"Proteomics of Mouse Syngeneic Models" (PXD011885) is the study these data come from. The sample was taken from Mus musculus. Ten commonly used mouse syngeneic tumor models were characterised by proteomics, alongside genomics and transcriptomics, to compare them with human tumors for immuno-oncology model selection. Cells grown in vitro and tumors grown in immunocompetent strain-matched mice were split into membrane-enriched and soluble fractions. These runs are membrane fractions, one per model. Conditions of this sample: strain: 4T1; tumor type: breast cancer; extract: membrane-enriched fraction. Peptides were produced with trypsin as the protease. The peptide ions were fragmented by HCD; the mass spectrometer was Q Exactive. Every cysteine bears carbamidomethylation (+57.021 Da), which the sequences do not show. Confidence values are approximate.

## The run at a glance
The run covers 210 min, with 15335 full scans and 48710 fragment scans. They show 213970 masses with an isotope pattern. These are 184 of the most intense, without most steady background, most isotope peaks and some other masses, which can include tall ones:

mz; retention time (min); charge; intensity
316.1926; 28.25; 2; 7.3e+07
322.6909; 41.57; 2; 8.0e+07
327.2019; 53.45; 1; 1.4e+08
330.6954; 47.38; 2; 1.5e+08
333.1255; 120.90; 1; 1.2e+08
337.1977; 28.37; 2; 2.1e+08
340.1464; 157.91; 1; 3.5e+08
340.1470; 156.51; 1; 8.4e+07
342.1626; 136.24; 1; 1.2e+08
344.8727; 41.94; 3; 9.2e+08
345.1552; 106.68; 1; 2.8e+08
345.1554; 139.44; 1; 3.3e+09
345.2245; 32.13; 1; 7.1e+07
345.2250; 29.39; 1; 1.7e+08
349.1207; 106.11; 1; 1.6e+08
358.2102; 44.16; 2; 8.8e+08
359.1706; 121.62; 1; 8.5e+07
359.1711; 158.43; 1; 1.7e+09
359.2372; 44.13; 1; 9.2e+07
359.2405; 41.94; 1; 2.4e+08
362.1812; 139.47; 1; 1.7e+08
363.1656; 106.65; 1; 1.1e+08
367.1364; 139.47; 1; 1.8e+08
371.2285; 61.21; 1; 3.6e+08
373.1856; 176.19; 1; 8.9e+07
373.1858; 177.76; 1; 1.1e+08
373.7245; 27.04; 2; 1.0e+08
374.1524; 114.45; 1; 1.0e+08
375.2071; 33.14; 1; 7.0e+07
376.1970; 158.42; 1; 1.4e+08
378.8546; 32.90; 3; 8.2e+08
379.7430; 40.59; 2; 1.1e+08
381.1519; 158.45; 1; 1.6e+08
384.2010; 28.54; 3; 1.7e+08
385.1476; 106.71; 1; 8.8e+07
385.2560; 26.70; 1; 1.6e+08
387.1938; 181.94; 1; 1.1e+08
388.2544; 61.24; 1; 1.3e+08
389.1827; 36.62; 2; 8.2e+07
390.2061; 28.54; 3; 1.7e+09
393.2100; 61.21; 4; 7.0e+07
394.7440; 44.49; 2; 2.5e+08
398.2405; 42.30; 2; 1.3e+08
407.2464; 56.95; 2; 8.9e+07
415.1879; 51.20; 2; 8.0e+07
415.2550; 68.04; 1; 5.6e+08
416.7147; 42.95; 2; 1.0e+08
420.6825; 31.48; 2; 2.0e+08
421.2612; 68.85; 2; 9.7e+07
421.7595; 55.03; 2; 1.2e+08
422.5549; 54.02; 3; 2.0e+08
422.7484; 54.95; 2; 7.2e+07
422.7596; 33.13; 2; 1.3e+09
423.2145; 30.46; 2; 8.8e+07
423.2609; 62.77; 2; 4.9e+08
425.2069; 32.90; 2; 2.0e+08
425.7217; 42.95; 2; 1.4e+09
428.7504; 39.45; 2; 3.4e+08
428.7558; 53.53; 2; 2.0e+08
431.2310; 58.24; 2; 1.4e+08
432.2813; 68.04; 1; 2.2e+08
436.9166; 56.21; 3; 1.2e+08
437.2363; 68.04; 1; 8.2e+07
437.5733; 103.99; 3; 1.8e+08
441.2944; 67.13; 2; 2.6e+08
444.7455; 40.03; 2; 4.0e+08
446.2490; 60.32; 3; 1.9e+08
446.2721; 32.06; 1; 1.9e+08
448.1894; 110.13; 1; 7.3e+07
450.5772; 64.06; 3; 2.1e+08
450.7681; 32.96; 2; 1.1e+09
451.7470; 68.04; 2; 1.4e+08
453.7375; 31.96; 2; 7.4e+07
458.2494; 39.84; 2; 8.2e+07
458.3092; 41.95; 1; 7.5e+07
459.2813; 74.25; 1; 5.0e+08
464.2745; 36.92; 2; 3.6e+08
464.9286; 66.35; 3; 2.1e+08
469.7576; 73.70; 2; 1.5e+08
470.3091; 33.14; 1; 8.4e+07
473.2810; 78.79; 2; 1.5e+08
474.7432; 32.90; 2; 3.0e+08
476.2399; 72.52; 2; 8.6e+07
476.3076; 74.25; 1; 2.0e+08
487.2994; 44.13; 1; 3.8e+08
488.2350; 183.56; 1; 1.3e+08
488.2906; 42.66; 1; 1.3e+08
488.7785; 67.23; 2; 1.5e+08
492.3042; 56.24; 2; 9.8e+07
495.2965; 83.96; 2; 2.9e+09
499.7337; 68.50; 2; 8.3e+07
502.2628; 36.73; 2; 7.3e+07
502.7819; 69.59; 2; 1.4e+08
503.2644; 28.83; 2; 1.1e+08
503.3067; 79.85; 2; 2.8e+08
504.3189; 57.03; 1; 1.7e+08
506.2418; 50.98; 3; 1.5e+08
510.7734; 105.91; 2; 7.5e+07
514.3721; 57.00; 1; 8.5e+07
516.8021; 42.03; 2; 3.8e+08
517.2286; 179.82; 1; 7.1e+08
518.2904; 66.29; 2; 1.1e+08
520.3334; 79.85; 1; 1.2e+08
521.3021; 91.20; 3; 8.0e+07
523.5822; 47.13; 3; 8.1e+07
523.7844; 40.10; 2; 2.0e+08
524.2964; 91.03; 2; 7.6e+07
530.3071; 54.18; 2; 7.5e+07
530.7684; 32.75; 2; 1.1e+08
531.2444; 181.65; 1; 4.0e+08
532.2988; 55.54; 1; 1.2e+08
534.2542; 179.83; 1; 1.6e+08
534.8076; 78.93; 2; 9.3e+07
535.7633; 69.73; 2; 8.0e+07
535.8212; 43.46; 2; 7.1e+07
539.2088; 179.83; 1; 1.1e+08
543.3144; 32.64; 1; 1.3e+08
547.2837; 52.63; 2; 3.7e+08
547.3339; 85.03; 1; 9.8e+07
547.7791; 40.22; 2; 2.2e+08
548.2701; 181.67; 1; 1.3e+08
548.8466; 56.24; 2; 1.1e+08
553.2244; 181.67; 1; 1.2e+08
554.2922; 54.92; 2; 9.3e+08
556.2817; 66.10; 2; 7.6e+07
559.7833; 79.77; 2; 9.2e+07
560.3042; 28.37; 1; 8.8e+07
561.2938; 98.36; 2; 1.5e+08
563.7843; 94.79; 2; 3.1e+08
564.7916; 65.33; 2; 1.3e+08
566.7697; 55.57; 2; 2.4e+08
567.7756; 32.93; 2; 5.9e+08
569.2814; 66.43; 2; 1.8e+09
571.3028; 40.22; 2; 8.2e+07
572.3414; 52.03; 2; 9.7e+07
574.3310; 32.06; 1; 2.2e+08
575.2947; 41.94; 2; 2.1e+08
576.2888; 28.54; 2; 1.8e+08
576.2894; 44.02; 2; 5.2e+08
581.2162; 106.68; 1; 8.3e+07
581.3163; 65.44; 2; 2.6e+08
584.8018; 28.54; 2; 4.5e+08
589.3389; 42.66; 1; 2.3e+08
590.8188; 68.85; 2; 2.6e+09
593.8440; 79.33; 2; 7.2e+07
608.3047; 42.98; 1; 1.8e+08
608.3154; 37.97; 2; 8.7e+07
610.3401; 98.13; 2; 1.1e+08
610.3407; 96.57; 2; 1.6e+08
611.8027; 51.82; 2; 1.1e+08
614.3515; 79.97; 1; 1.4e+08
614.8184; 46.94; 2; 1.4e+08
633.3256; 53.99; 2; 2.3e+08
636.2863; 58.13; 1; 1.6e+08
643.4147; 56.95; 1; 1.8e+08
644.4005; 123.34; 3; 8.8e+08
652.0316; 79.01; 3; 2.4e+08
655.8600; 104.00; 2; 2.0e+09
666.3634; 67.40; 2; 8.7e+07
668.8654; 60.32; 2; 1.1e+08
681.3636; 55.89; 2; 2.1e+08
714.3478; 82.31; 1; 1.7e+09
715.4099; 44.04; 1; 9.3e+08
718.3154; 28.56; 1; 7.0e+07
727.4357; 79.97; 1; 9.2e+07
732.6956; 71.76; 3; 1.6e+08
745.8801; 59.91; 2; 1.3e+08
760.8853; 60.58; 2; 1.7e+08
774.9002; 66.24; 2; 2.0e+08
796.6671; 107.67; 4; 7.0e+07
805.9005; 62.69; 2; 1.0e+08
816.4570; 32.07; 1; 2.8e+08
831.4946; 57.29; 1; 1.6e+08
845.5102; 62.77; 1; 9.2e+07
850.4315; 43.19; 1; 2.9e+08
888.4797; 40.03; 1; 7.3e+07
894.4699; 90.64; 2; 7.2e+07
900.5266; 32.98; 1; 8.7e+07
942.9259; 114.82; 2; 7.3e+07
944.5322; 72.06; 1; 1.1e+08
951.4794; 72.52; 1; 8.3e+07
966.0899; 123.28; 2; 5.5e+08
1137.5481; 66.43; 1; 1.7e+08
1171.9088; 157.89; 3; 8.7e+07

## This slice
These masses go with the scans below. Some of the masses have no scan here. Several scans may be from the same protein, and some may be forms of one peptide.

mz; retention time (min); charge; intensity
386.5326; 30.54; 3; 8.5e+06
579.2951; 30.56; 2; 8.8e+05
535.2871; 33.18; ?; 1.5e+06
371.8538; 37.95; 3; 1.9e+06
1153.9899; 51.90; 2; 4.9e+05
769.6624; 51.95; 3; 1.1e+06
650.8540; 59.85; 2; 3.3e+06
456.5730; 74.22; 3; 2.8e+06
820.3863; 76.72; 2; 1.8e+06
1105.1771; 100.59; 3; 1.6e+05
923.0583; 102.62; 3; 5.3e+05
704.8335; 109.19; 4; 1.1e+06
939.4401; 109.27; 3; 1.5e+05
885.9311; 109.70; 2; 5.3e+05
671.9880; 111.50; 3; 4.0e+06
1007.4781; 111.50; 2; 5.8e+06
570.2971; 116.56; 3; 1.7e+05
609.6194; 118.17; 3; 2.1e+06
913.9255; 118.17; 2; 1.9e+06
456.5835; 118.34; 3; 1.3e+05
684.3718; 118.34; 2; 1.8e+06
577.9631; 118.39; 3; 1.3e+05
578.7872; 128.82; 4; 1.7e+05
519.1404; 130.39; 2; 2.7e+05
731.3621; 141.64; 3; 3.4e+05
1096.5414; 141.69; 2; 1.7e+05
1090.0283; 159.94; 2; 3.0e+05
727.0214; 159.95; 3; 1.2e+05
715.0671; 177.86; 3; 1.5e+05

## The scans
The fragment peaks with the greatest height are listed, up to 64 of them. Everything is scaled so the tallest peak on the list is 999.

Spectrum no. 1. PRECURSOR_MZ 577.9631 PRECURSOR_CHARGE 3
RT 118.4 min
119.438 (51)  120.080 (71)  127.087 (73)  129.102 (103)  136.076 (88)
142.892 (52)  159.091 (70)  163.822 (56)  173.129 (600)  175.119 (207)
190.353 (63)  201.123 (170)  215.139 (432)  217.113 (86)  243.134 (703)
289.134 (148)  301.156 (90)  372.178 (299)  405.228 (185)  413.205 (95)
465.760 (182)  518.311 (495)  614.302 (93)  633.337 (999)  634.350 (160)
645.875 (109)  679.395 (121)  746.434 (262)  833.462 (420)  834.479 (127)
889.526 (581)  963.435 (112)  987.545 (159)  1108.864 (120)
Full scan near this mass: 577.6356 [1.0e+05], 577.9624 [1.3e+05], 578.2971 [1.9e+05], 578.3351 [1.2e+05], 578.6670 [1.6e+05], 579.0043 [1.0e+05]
Peptide candidates:
* IELEEMGPSLDLVMR, probability 99%
Fragment ions:
m/z 633.337: y5
m/z 243.134: b2
m/z 173.129: internal SL-CO
m/z 518.311: y4
m/z 215.139: a2
m/z 833.462: y7
m/z 372.178: internal ELE
m/z 746.434: y6
m/z 175.119: y1
m/z 405.228: y3
m/z 465.760: y8 2+
m/z 201.123: internal SL
m/z 987.545: y9
m/z 289.134: y2-NH3
m/z 413.205: internal PSLD
m/z 614.302: b5

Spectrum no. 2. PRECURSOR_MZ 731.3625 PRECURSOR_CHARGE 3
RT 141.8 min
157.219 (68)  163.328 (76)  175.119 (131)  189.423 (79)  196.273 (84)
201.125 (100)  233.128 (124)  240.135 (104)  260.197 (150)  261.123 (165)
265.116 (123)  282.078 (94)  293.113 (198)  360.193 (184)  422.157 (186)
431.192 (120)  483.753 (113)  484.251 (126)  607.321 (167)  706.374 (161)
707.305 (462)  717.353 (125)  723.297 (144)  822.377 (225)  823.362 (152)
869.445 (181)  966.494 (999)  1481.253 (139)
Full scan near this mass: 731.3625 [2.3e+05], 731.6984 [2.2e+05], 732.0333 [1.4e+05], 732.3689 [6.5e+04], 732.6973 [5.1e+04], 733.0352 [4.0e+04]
Peptide candidates:
* YEEVMAVLGSFPYVTMDIK, probability 99%
Fragment ions:
m/z 966.494: y8
m/z 707.305: internal PYVTMD
m/z 822.377: b7
m/z 293.113: b2
m/z 422.157: b3
m/z 360.193: internal PYV
m/z 869.445: y7
m/z 607.321: y5
m/z 261.123: internal PY
m/z 706.374: y6
m/z 260.197: y2
m/z 723.297: b6
m/z 484.251: y8 2+ isotope
m/z 233.128: internal PY-CO
m/z 265.116: a2
m/z 483.753: y8 2+
m/z 201.125: internal VT

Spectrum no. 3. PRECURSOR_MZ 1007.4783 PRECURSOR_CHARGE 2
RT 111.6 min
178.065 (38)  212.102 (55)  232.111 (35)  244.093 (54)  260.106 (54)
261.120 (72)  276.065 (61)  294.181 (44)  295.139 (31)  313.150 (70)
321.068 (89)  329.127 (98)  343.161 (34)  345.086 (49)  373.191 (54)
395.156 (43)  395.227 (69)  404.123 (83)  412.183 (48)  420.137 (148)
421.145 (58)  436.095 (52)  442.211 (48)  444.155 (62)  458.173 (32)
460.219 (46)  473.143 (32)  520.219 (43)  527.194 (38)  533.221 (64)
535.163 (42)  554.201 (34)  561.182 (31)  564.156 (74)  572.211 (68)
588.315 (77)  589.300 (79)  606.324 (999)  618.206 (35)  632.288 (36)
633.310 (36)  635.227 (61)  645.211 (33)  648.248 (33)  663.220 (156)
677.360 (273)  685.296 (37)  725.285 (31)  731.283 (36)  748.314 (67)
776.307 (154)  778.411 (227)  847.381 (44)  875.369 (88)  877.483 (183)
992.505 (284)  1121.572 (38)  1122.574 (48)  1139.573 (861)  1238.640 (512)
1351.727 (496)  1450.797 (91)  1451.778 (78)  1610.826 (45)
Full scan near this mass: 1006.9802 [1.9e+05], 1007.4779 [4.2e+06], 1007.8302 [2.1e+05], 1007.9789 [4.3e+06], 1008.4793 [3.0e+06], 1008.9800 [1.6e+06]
Peptide candidates:
* GADCCVLVFDVTAPNTFK, probability 99%
Fragment ions:
m/z 606.324: y5
m/z 1139.573: y10
m/z 1238.640: y11
m/z 1351.727: y12
m/z 992.505: y9
m/z 677.360: y6
m/z 778.411: y7
m/z 877.483: y8
m/z 663.220: b6
m/z 776.307: b7
m/z 420.137: internal CCV
m/z 1450.797: y13
m/z 321.068: internal CC
m/z 875.369: b8
m/z 404.123: b4
m/z 589.300: y5-NH3
m/z 588.315: y5-H2O
m/z 564.156: b5
m/z 313.150: internal PNT
m/z 395.227: y3
m/z 748.314: a7
m/z 533.221: internal CCVL
m/z 635.227: a6
m/z 276.065: internal DC
m/z 212.102: internal PN
m/z 260.106: internal CV
m/z 244.093: b3
m/z 373.191: internal CVL
m/z 436.095: internal DCC
m/z 1122.574: y10-H2O isotope
m/z 460.219: internal PNTF
m/z 1610.826: y14
m/z 847.381: a8
m/z 294.181: y2
m/z 535.163: internal DCCV
m/z 1121.572: y10-H2O
m/z 232.111: internal CV-CO
m/z 645.211: b6-H2O
m/z 295.139: internal PNT-H2O

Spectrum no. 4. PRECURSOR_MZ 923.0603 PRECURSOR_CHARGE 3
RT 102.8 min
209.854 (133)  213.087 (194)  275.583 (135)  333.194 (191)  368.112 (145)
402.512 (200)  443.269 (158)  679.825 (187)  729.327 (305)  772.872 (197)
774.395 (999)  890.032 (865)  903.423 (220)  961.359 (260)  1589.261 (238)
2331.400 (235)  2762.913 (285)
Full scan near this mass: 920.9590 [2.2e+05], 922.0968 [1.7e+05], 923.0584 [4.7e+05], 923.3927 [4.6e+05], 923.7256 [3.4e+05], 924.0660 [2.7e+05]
Peptide candidates:
* VPDSCCLEFSDSCGLHEPGTWWK, probability 60%
Fragment ions:
m/z 774.395: y6
m/z 729.327: y12 2+
m/z 961.359: b8
m/z 903.423: y7
m/z 333.194: y2

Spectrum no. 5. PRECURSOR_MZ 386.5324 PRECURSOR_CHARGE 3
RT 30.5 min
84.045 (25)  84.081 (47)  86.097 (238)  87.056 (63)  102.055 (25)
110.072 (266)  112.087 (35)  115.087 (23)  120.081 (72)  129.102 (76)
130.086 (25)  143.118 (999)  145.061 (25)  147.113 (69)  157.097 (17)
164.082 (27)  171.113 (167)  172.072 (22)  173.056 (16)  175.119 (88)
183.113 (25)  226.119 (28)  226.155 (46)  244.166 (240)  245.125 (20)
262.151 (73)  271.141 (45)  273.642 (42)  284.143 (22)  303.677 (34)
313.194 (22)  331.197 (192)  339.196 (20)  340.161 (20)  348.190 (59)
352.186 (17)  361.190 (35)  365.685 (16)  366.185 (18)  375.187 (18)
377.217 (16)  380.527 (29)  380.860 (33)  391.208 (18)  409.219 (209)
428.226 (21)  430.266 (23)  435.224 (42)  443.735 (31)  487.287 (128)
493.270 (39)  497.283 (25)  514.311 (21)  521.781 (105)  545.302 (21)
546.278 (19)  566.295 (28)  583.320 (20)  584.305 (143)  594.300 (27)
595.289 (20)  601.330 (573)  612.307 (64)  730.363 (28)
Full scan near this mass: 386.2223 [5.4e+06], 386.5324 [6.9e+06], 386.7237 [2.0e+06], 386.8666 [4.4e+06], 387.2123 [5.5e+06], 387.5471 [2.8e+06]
Peptide candidates:
* SSIWQFFSR, probability 85%
Fragment ions:
m/z 86.097: imm L/I
m/z 409.219: y3
m/z 175.119: y1
m/z 262.151: y2
m/z 120.081: imm F
m/z 112.087: imm R-NH3
m/z 380.860: prec-NH3 3+
m/z 380.527: prec-H2O 3+
m/z 84.045: imm Q-NH3
m/z 245.125: y2-NH3
m/z 391.208: y3-H2O
Another precursor seems to contribute: GINGVSPK, 2+, precursor 386.22. Ions: y1 147.113, b2 171.113, y2 244.166, y3 331.197, y4 430.266, y5 487.287, y6 601.330

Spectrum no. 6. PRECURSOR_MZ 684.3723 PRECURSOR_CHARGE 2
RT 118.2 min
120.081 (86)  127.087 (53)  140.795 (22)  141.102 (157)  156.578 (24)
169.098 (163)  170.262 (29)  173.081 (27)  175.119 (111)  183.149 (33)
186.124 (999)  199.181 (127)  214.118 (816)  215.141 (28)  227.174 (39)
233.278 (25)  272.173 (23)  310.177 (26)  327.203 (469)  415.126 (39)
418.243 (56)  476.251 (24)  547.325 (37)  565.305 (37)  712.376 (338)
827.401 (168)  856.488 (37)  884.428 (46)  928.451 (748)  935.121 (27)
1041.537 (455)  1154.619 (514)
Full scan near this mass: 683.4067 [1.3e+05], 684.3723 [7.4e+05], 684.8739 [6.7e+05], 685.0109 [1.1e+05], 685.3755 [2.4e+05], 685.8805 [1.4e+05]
Peptide candidates:
* NVLITDFFGSVR, probability 99%
Fragment ions:
m/z 186.124: a2
m/z 214.118: b2
m/z 928.451: y8
m/z 1154.619: y10
m/z 327.203: b3
m/z 1041.537: y9
m/z 712.376: y6
m/z 827.401: y7
m/z 199.181: internal LI-CO
m/z 175.119: y1
m/z 120.081: imm F
m/z 418.243: y4
m/z 227.174: internal LI
m/z 565.305: y5
m/z 215.141: internal IT
m/z 310.177: b3-NH3

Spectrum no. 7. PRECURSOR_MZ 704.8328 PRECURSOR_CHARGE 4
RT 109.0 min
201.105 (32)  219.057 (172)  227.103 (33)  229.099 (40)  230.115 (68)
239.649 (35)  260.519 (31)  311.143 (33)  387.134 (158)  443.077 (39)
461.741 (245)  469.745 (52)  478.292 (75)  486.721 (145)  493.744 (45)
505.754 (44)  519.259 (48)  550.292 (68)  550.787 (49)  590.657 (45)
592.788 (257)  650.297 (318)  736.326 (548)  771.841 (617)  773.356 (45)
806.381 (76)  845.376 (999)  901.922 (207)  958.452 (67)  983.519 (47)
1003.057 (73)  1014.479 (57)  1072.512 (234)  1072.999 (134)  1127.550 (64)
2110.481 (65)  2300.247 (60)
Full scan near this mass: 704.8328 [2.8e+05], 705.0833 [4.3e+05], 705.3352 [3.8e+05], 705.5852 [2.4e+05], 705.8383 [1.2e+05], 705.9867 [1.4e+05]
Peptide candidates:
* CPEGTKPMLIFAGDDFDVTEDFRR, probability 99%
Fragment ions:
m/z 845.376: y14 2+
m/z 771.841: y13 2+
m/z 736.326: y12 2+
m/z 650.297: y10 2+
m/z 592.788: y9 2+
m/z 461.741: y7 2+
m/z 1072.512: y18 2+
m/z 901.922: y15 2+
m/z 387.134: b3
m/z 806.381: y6-NH3
m/z 478.292: y3
m/z 958.452: y16 2+
m/z 1127.550: b10
m/z 1014.479: b9
m/z 519.259: y8 2+
m/z 229.099: internal PM
m/z 239.649: y3 2+
m/z 227.103: internal PE
m/z 201.105: internal PM-CO

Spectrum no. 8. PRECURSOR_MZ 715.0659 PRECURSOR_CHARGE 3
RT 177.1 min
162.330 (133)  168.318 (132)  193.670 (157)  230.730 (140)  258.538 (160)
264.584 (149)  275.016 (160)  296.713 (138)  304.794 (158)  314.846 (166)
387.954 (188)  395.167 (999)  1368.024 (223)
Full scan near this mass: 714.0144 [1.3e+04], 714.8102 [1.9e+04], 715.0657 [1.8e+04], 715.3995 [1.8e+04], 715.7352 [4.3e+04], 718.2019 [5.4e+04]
Peptide candidates: no confident match

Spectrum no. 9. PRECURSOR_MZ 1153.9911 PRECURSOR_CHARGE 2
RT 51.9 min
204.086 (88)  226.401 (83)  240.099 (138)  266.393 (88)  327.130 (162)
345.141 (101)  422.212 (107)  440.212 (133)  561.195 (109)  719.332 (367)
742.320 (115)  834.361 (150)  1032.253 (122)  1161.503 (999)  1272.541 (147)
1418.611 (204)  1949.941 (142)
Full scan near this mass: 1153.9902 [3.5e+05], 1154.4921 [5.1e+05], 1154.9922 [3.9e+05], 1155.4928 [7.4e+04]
Peptide candidates:
* EQSICAAEEQPTEDGQSDANK, probability 90%
Fragment ions:
m/z 1161.503: y11
m/z 719.332: y7
m/z 1418.611: y13
m/z 327.130: b3-H2O
m/z 834.361: y8
m/z 1272.541: y12-NH3
m/z 240.099: b2-H2O
m/z 440.212: b4-H2O
m/z 742.320: b7-H2O
m/z 345.141: b3

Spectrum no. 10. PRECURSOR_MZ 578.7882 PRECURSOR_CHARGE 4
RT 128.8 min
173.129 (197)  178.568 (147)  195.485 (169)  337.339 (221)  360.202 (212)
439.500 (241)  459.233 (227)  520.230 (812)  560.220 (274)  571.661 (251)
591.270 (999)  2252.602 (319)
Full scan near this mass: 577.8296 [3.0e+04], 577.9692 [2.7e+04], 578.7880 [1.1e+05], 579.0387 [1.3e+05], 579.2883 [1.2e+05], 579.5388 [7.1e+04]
Peptide candidates:
* LGIPDSHIVLMLADDMACNAR, probability 60%
Fragment ions:
m/z 591.270: y5
m/z 520.230: y4
m/z 360.202: y3

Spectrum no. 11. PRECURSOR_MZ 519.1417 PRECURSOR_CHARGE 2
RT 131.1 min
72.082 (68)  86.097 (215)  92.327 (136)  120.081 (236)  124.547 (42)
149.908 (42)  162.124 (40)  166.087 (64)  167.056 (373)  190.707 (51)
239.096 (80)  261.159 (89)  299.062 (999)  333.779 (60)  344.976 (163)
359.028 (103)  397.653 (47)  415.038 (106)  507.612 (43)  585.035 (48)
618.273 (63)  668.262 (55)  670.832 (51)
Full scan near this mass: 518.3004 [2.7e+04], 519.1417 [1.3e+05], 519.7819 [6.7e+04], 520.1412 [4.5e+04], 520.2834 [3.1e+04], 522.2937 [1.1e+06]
Peptide candidates: no confident match

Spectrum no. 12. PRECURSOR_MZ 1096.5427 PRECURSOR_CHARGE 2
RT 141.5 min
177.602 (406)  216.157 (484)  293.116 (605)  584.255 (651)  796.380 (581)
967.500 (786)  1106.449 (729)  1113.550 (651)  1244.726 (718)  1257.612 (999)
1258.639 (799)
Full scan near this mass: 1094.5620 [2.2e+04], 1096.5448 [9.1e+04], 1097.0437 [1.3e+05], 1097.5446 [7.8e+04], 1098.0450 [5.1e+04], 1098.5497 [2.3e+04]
Peptide candidates:
* YEEVMAVLGSFPYVTMDIK, probability 60%
Fragment ions:
m/z 1257.612: y11
m/z 1113.550: y9
m/z 293.116: b2

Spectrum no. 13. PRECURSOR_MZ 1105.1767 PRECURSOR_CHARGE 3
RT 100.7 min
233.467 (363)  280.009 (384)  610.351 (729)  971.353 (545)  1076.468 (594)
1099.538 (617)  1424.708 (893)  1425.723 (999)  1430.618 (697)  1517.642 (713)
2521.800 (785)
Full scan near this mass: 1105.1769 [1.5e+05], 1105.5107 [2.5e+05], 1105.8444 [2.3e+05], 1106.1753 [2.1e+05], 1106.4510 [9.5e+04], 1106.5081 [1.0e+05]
Peptide candidates:
* [Acetyl]-MQTSDRDLSGPEASPSGMPEVLSECPPAPTK, probability 60%
Fragment ions:
m/z 1425.723: y13 isotope
m/z 1424.708: y13
m/z 610.351: y6
m/z 1517.642: b14
m/z 1430.618: b13
m/z 1099.538: y10
m/z 1076.468: b9

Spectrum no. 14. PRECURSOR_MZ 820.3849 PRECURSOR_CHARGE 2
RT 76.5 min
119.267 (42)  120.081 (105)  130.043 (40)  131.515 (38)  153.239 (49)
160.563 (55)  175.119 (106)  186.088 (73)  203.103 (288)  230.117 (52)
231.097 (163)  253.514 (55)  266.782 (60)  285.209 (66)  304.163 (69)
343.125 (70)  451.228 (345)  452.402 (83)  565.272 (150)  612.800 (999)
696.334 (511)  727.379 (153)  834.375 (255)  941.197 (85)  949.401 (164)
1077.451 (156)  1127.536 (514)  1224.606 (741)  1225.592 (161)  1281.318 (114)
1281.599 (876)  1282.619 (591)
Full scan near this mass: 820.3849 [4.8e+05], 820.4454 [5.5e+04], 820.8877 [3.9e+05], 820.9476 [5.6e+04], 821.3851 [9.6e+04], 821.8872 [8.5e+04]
Peptide candidates:
* TEQGPPSSEYIFER, probability 99%
Fragment ions:
m/z 612.800: y10 2+
m/z 1281.599: y11
m/z 1224.606: y10
m/z 1127.536: y9
m/z 696.334: y12-H2O 2+
m/z 451.228: y3
m/z 203.103: a2
m/z 231.097: b2
m/z 727.379: y5
m/z 175.119: y1
m/z 120.081: imm F
m/z 186.088: internal QG
m/z 304.163: y2

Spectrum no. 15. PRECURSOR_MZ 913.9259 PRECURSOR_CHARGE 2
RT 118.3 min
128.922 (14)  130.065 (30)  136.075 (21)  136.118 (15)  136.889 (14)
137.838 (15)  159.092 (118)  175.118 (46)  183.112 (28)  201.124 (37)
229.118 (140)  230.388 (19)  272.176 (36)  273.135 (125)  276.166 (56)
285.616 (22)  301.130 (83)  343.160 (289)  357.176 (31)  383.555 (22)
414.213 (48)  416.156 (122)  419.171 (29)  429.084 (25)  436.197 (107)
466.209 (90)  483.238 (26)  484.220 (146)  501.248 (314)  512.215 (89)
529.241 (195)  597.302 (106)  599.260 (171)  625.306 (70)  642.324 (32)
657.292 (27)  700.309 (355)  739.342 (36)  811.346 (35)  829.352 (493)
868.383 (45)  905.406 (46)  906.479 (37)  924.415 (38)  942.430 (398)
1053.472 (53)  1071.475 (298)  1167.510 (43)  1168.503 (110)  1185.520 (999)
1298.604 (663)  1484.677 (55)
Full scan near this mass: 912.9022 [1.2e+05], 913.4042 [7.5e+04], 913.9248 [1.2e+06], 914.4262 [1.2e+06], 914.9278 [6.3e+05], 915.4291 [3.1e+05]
Peptide candidates:
* LDNWLNELETYCTR, probability 99%
Fragment ions:
m/z 1185.520: y9
m/z 1298.604: y10
m/z 829.352: y6
m/z 942.430: y7
m/z 700.309: y5
m/z 501.248: a4
m/z 1071.475: y8
m/z 343.160: b3
m/z 529.241: b4
m/z 599.260: y4
m/z 229.118: b2
m/z 273.135: internal NW-CO
m/z 416.156: internal DNW
m/z 159.092: imm W
m/z 1168.503: y9-NH3
m/z 436.197: y3
m/z 512.215: b4-NH3
m/z 301.130: internal NW
m/z 625.306: b5-NH3
m/z 276.166: y2
m/z 1484.677: y11
m/z 1053.472: y8-H2O
m/z 414.213: internal NWL
m/z 175.118: y1
m/z 905.406: prec-NH3 2+
m/z 868.383: b7-NH3
m/z 1167.510: y9-H2O
m/z 924.415: y7-H2O
m/z 201.124: a2
m/z 739.342: b6-NH3
m/z 811.346: y6-H2O
m/z 642.324: b5
m/z 357.176: internal LNE
m/z 419.171: y3-NH3
m/z 136.075: imm Y

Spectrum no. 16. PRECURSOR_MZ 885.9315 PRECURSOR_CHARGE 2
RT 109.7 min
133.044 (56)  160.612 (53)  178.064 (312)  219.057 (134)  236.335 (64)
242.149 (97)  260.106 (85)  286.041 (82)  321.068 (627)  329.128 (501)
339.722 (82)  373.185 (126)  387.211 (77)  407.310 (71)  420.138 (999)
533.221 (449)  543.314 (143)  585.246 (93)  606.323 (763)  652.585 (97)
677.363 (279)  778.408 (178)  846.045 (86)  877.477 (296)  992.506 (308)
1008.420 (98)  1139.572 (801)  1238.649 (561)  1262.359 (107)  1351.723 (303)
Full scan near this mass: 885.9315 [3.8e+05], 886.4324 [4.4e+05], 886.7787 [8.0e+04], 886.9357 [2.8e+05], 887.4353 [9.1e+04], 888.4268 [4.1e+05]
Relative to scan 3, this peptide measures about 243.09 Da lighter. The peaks in common include scan 3's y5, y6, y7, y8, y9, y10, y11 and y12. Shifted by that mass: scan 3's b5 to 321.068 (b2 here), b6 to 420.138 (b3 here), b7 to 533.221 (b4 here).
Peptide candidates:
* CCVLVFDVTAPNTFK, probability 99%
Fragment ions:
m/z 420.138: b3
m/z 1139.572: y10
m/z 606.323: y5
m/z 321.068: b2
m/z 1238.649: y11
m/z 533.221: b4
m/z 992.506: y9
m/z 1351.723: y12
m/z 877.477: y8
m/z 677.363: y6
m/z 778.408: y7
m/z 260.106: internal CV
m/z 133.044: a1

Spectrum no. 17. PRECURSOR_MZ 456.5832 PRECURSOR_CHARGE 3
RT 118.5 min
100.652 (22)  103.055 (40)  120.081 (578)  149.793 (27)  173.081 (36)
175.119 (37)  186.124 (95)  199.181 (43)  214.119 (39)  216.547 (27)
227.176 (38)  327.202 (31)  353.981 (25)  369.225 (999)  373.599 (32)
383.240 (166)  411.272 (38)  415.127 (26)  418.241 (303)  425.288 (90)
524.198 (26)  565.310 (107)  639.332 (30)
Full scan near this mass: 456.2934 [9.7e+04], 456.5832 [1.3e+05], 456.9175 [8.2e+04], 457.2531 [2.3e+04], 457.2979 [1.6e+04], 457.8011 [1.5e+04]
Same neutral mass as scan 6, in a different charge state and at about the same time. The peaks in common include that scan's b2, b3, y1, y4 and y5.
Peptide candidates:
* NVLITDFFGSVR, probability 90%
Fragment ions:
m/z 120.081: imm F
m/z 418.241: y4
m/z 565.310: y5
m/z 186.124: a2
m/z 199.181: internal LI-CO
m/z 214.119: b2
m/z 227.176: internal LI
m/z 175.119: y1
m/z 327.202: b3
m/z 639.332: b6-NH3

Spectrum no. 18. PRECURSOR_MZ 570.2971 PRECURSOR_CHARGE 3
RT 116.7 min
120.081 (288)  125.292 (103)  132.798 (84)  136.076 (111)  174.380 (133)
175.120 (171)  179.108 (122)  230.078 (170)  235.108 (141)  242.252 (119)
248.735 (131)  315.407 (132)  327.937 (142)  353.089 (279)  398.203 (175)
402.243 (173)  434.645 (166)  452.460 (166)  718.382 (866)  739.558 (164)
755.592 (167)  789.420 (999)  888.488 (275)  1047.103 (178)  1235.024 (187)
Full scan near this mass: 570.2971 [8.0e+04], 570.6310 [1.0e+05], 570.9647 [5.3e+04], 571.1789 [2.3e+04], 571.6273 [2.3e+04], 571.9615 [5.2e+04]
Peptide candidates:
* GGDLMSFLVASQTVQR, probability 90%
Fragment ions:
m/z 789.420: y7
m/z 718.382: y6
m/z 120.081: imm F
m/z 888.488: y8
m/z 402.243: y3
m/z 175.120: y1
m/z 230.078: b3
m/z 235.108: internal SF

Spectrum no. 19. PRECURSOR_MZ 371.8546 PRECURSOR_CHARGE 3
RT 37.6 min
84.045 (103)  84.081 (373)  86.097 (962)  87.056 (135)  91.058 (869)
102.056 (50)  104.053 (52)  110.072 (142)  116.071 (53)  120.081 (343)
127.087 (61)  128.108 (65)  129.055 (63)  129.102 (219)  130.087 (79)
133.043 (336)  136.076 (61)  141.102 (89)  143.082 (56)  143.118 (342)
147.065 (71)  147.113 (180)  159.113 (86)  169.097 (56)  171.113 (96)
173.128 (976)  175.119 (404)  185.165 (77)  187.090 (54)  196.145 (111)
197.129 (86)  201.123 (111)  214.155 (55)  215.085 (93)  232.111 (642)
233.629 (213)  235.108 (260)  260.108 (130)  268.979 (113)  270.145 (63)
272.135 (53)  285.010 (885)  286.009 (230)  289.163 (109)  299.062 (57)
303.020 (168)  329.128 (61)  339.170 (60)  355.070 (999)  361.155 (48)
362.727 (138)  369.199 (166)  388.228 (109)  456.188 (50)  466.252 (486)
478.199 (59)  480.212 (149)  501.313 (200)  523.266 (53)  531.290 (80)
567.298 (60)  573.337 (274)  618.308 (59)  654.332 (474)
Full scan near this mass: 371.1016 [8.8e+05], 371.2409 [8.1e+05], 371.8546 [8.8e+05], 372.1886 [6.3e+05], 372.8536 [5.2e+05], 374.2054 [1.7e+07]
Peptide candidates:
* SLCVSTPGHR, probability 99%
Fragment ions:
m/z 173.128: a2
m/z 86.097: imm L/I
m/z 466.252: y4
m/z 654.332: y6
m/z 175.119: y1
m/z 133.043: imm C(cam)
m/z 233.629: y4 2+
m/z 369.199: y3
m/z 110.072: imm H
m/z 201.123: b2
m/z 567.298: y5
m/z 361.155: b3

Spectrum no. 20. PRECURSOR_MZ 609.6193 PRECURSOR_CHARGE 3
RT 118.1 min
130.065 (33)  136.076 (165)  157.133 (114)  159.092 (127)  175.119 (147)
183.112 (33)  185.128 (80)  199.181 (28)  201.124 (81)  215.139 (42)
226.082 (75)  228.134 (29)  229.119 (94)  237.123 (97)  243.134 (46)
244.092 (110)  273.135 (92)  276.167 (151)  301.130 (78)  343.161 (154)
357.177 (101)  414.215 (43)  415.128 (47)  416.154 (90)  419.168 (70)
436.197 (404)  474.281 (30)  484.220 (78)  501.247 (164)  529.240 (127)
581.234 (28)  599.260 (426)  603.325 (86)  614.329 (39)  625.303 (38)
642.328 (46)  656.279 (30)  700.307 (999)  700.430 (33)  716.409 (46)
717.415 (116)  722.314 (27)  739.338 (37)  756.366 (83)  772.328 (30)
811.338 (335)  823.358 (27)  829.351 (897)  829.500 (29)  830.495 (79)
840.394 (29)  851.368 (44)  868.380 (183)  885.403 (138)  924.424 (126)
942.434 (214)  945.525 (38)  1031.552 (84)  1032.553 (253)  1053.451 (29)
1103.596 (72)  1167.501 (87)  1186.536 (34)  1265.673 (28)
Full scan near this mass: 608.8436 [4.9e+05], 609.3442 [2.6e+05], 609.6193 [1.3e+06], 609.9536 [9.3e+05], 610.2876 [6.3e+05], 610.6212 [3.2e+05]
Same neutral mass as scan 15, in a different charge state and at about the same time. The peaks in common include that scan's b5, y1, y2, y3, y4, y5, y6 and y7.
Peptide candidates:
* LDNWLNELETYCTR, probability 99%
Fragment ions:
m/z 700.307: y5
m/z 829.351: y6
m/z 599.260: y4
m/z 436.197: y3
m/z 811.338: y6-H2O
m/z 942.434: y7
m/z 868.380: b7-NH3
m/z 136.076: imm Y
m/z 501.247: a4
m/z 343.161: b3
m/z 276.167: y2
m/z 175.119: y1
m/z 885.403: b7
m/z 159.092: imm W
m/z 529.240: b4
m/z 924.424: y7-H2O
m/z 244.092: internal NE
m/z 357.177: internal LNE
m/z 229.119: b2
m/z 273.135: internal NW-CO
m/z 416.154: internal DNW
m/z 1167.501: y9-H2O
m/z 756.366: b6
m/z 201.124: a2
m/z 301.130: internal NW
m/z 226.082: internal NE-H2O
m/z 419.168: y3-NH3
m/z 642.328: b5
m/z 243.134: internal EL
m/z 414.215: internal NWL
m/z 215.139: internal EL-CO
m/z 614.329: a5
m/z 625.303: b5-NH3
m/z 739.338: b6-NH3
m/z 228.134: internal LN
Another precursor seems to contribute: LASDLLEWIR, 2+, precursor 608.34. Ions: b2 185.128, y3 474.281, y4 603.325, y5 716.409, y8 1031.552

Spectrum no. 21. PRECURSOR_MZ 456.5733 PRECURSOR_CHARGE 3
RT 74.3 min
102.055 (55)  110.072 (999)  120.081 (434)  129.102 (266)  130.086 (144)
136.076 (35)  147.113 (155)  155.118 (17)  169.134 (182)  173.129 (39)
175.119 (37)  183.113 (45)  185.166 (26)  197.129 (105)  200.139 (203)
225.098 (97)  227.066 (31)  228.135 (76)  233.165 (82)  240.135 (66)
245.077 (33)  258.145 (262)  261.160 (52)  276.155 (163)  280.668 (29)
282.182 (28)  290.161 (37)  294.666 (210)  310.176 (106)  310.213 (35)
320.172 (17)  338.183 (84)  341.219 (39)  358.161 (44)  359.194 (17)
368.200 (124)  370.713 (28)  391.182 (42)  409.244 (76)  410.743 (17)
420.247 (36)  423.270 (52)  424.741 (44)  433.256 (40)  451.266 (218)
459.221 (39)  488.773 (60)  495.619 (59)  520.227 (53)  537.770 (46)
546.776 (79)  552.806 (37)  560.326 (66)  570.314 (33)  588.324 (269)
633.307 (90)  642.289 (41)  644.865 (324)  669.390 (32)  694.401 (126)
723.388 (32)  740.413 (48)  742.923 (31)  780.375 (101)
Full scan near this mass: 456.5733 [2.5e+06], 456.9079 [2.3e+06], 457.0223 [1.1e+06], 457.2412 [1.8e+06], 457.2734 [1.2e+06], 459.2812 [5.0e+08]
Peptide candidates:
* HSLLHFLEDEK, probability 99%
Fragment ions:
m/z 110.072: imm H
m/z 120.081: imm F
m/z 588.324: b5
m/z 129.102: y1-H2O
m/z 258.145: y2-H2O
m/z 451.266: b4
m/z 294.666: b5 2+
m/z 276.155: y2
m/z 147.113: y1
m/z 130.086: y1-NH3
m/z 368.200: b6 2+
m/z 780.375: y6
m/z 225.098: b2
m/z 633.307: y5
m/z 338.183: b3
m/z 233.165: internal FL-CO
m/z 546.776: b9 2+
m/z 560.326: a5
m/z 102.055: imm E
m/z 520.227: y4
m/z 261.160: internal FL
m/z 423.270: a4
m/z 537.770: b9-H2O 2+
m/z 358.161: internal LED
m/z 424.741: b7 2+
m/z 391.182: y3
m/z 433.256: b4-H2O
m/z 459.221: y7 2+
m/z 245.077: internal ED
m/z 570.314: b5-H2O
m/z 227.066: internal ED-H2O
m/z 320.172: b3-H2O
m/z 359.194: b6-H2O 2+

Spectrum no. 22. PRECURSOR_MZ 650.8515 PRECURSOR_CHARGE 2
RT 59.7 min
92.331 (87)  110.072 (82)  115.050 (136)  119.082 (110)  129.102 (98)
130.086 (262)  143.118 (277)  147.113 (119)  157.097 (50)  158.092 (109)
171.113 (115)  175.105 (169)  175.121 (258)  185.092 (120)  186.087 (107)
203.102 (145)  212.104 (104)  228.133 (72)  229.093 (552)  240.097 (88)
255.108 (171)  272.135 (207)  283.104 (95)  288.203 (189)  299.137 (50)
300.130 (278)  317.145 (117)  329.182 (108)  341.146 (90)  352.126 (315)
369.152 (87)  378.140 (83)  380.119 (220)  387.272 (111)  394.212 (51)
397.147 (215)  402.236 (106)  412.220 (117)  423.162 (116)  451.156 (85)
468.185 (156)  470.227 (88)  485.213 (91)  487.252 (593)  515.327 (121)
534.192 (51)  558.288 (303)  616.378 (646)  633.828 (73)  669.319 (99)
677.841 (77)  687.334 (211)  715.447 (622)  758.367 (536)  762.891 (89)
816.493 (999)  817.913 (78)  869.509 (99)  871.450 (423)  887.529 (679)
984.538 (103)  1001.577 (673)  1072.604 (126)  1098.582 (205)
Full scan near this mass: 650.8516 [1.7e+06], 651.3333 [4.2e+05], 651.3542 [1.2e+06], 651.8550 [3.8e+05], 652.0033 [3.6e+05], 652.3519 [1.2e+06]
Peptide candidates:
* GGNANATVTQVLR, probability 99%
Fragment ions:
m/z 816.493: y7
m/z 887.529: y8
m/z 1001.577: y9
m/z 616.378: y5
m/z 715.447: y6
m/z 229.093: b3
m/z 300.130: b4
m/z 175.121: y1
m/z 397.147: b5-NH3
m/z 272.135: a4
m/z 288.203: y2
m/z 468.185: b6-NH3
m/z 115.050: b2
m/z 1072.604: y10
m/z 515.327: y4
m/z 387.272: y3
m/z 158.092: y1-NH3
m/z 329.182: internal VTQ
m/z 186.087: internal NA
m/z 984.538: y9-NH3
m/z 283.104: b4-NH3
m/z 485.213: b6
m/z 228.133: internal QV

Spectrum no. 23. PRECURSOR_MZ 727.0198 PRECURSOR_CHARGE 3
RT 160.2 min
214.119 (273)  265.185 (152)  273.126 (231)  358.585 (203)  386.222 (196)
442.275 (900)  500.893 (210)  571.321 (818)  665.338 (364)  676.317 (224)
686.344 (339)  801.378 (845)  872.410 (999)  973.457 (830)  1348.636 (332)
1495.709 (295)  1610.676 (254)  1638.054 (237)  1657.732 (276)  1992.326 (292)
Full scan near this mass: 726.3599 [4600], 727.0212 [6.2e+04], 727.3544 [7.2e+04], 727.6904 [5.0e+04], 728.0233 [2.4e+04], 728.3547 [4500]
Peptide candidates:
* [Acetyl]-MVNPTVFFDITADDEPLGR, probability 99%
Fragment ions:
m/z 872.410: y8
m/z 442.275: y4
m/z 801.378: y7
m/z 973.457: y9
m/z 571.321: y5
m/z 686.344: y6
m/z 1348.636: y12
m/z 1495.709: y13
m/z 214.119: internal VN
m/z 273.126: b2

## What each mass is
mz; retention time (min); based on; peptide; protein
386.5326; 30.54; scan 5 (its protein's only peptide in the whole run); SSIWQFFSR; Spag9 (rests on one peptide)
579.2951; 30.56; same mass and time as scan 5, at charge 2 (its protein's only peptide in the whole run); SSIWQFFSR; Spag9 (rests on one peptide)
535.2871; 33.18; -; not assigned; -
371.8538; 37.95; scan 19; SLCVSTPGHR; Pigk
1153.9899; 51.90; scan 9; EQSICAAEEQPTEDGQSDANK; Sec63
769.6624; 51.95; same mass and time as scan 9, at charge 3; EQSICAAEEQPTEDGQSDANK; Sec63
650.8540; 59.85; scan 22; GGNANATVTQVLR; Rpf2
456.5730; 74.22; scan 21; HSLLHFLEDEK; Sec63
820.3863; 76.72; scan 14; TEQGPPSSEYIFER; Oat
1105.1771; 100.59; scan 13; [Acetyl]-MQTSDRDLSGPEASPSGMPEVLSECPPAPTK (uncertain); Zfyve27, if the peptide is right
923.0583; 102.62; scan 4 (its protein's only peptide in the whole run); VPDSCCLEFSDSCGLHEPGTWWK (uncertain); Tspan4, if the peptide is right (rests on one peptide)
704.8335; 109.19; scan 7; CPEGTKPMLIFAGDDFDVTEDFRR; Rpf2
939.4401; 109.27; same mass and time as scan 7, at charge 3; CPEGTKPMLIFAGDDFDVTEDFRR; Rpf2
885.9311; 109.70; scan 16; CCVLVFDVTAPNTFK; Rab7a
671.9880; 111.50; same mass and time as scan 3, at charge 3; GADCCVLVFDVTAPNTFK; Rab7a
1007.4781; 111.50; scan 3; GADCCVLVFDVTAPNTFK; Rab7a
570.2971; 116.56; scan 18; GGDLMSFLVASQTVQR; Abcb8
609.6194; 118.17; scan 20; LDNWLNELETYCTR; Rab18
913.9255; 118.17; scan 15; LDNWLNELETYCTR; Rab18
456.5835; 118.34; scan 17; NVLITDFFGSVR; Pigk
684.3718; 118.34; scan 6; NVLITDFFGSVR; Pigk
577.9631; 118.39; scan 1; IELEEMGPSLDLVMR; Rpf2
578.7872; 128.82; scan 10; LGIPDSHIVLMLADDMACNAR (uncertain); Pigk, if the peptide is right
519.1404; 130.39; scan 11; not assigned; -
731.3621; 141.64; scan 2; YEEVMAVLGSFPYVTMDIK; Sec63
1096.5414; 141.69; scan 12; YEEVMAVLGSFPYVTMDIK (uncertain); Sec63, if the peptide is right
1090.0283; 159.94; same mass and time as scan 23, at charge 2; [Acetyl]-MVNPTVFFDITADDEPLGR; Ppia
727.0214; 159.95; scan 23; [Acetyl]-MVNPTVFFDITADDEPLGR; Ppia
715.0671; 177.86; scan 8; not assigned; -

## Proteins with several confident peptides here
- Scans 1, 7 and 22: 3 peptides of Ribosome production factor 2 homolog (Rpf2, Q9JJ80). These scans cover residues 38-50, 135-158 and 212-226 of its 306 residues.
- Scans 2, 9 and 21: 3 peptides of Translocation protein SEC63 homolog (Sec63, Q8VHE0). These scans cover residues 421-450 and 486-506 of its 760 residues. Scan 12 may belong here too.
- Scans 3 and 16: 2 peptides of Ras-related protein Rab-7a (Rab7a, P51150). These scans cover residues 80-97 of its 207 residues.
- Scans 6, 17 and 19: 2 peptides of GPI-anchor transamidase (Pigk, Q9CXY9). These scans cover residues 278-287 and 297-308 of its 395 residues. Scan 10 may belong here too.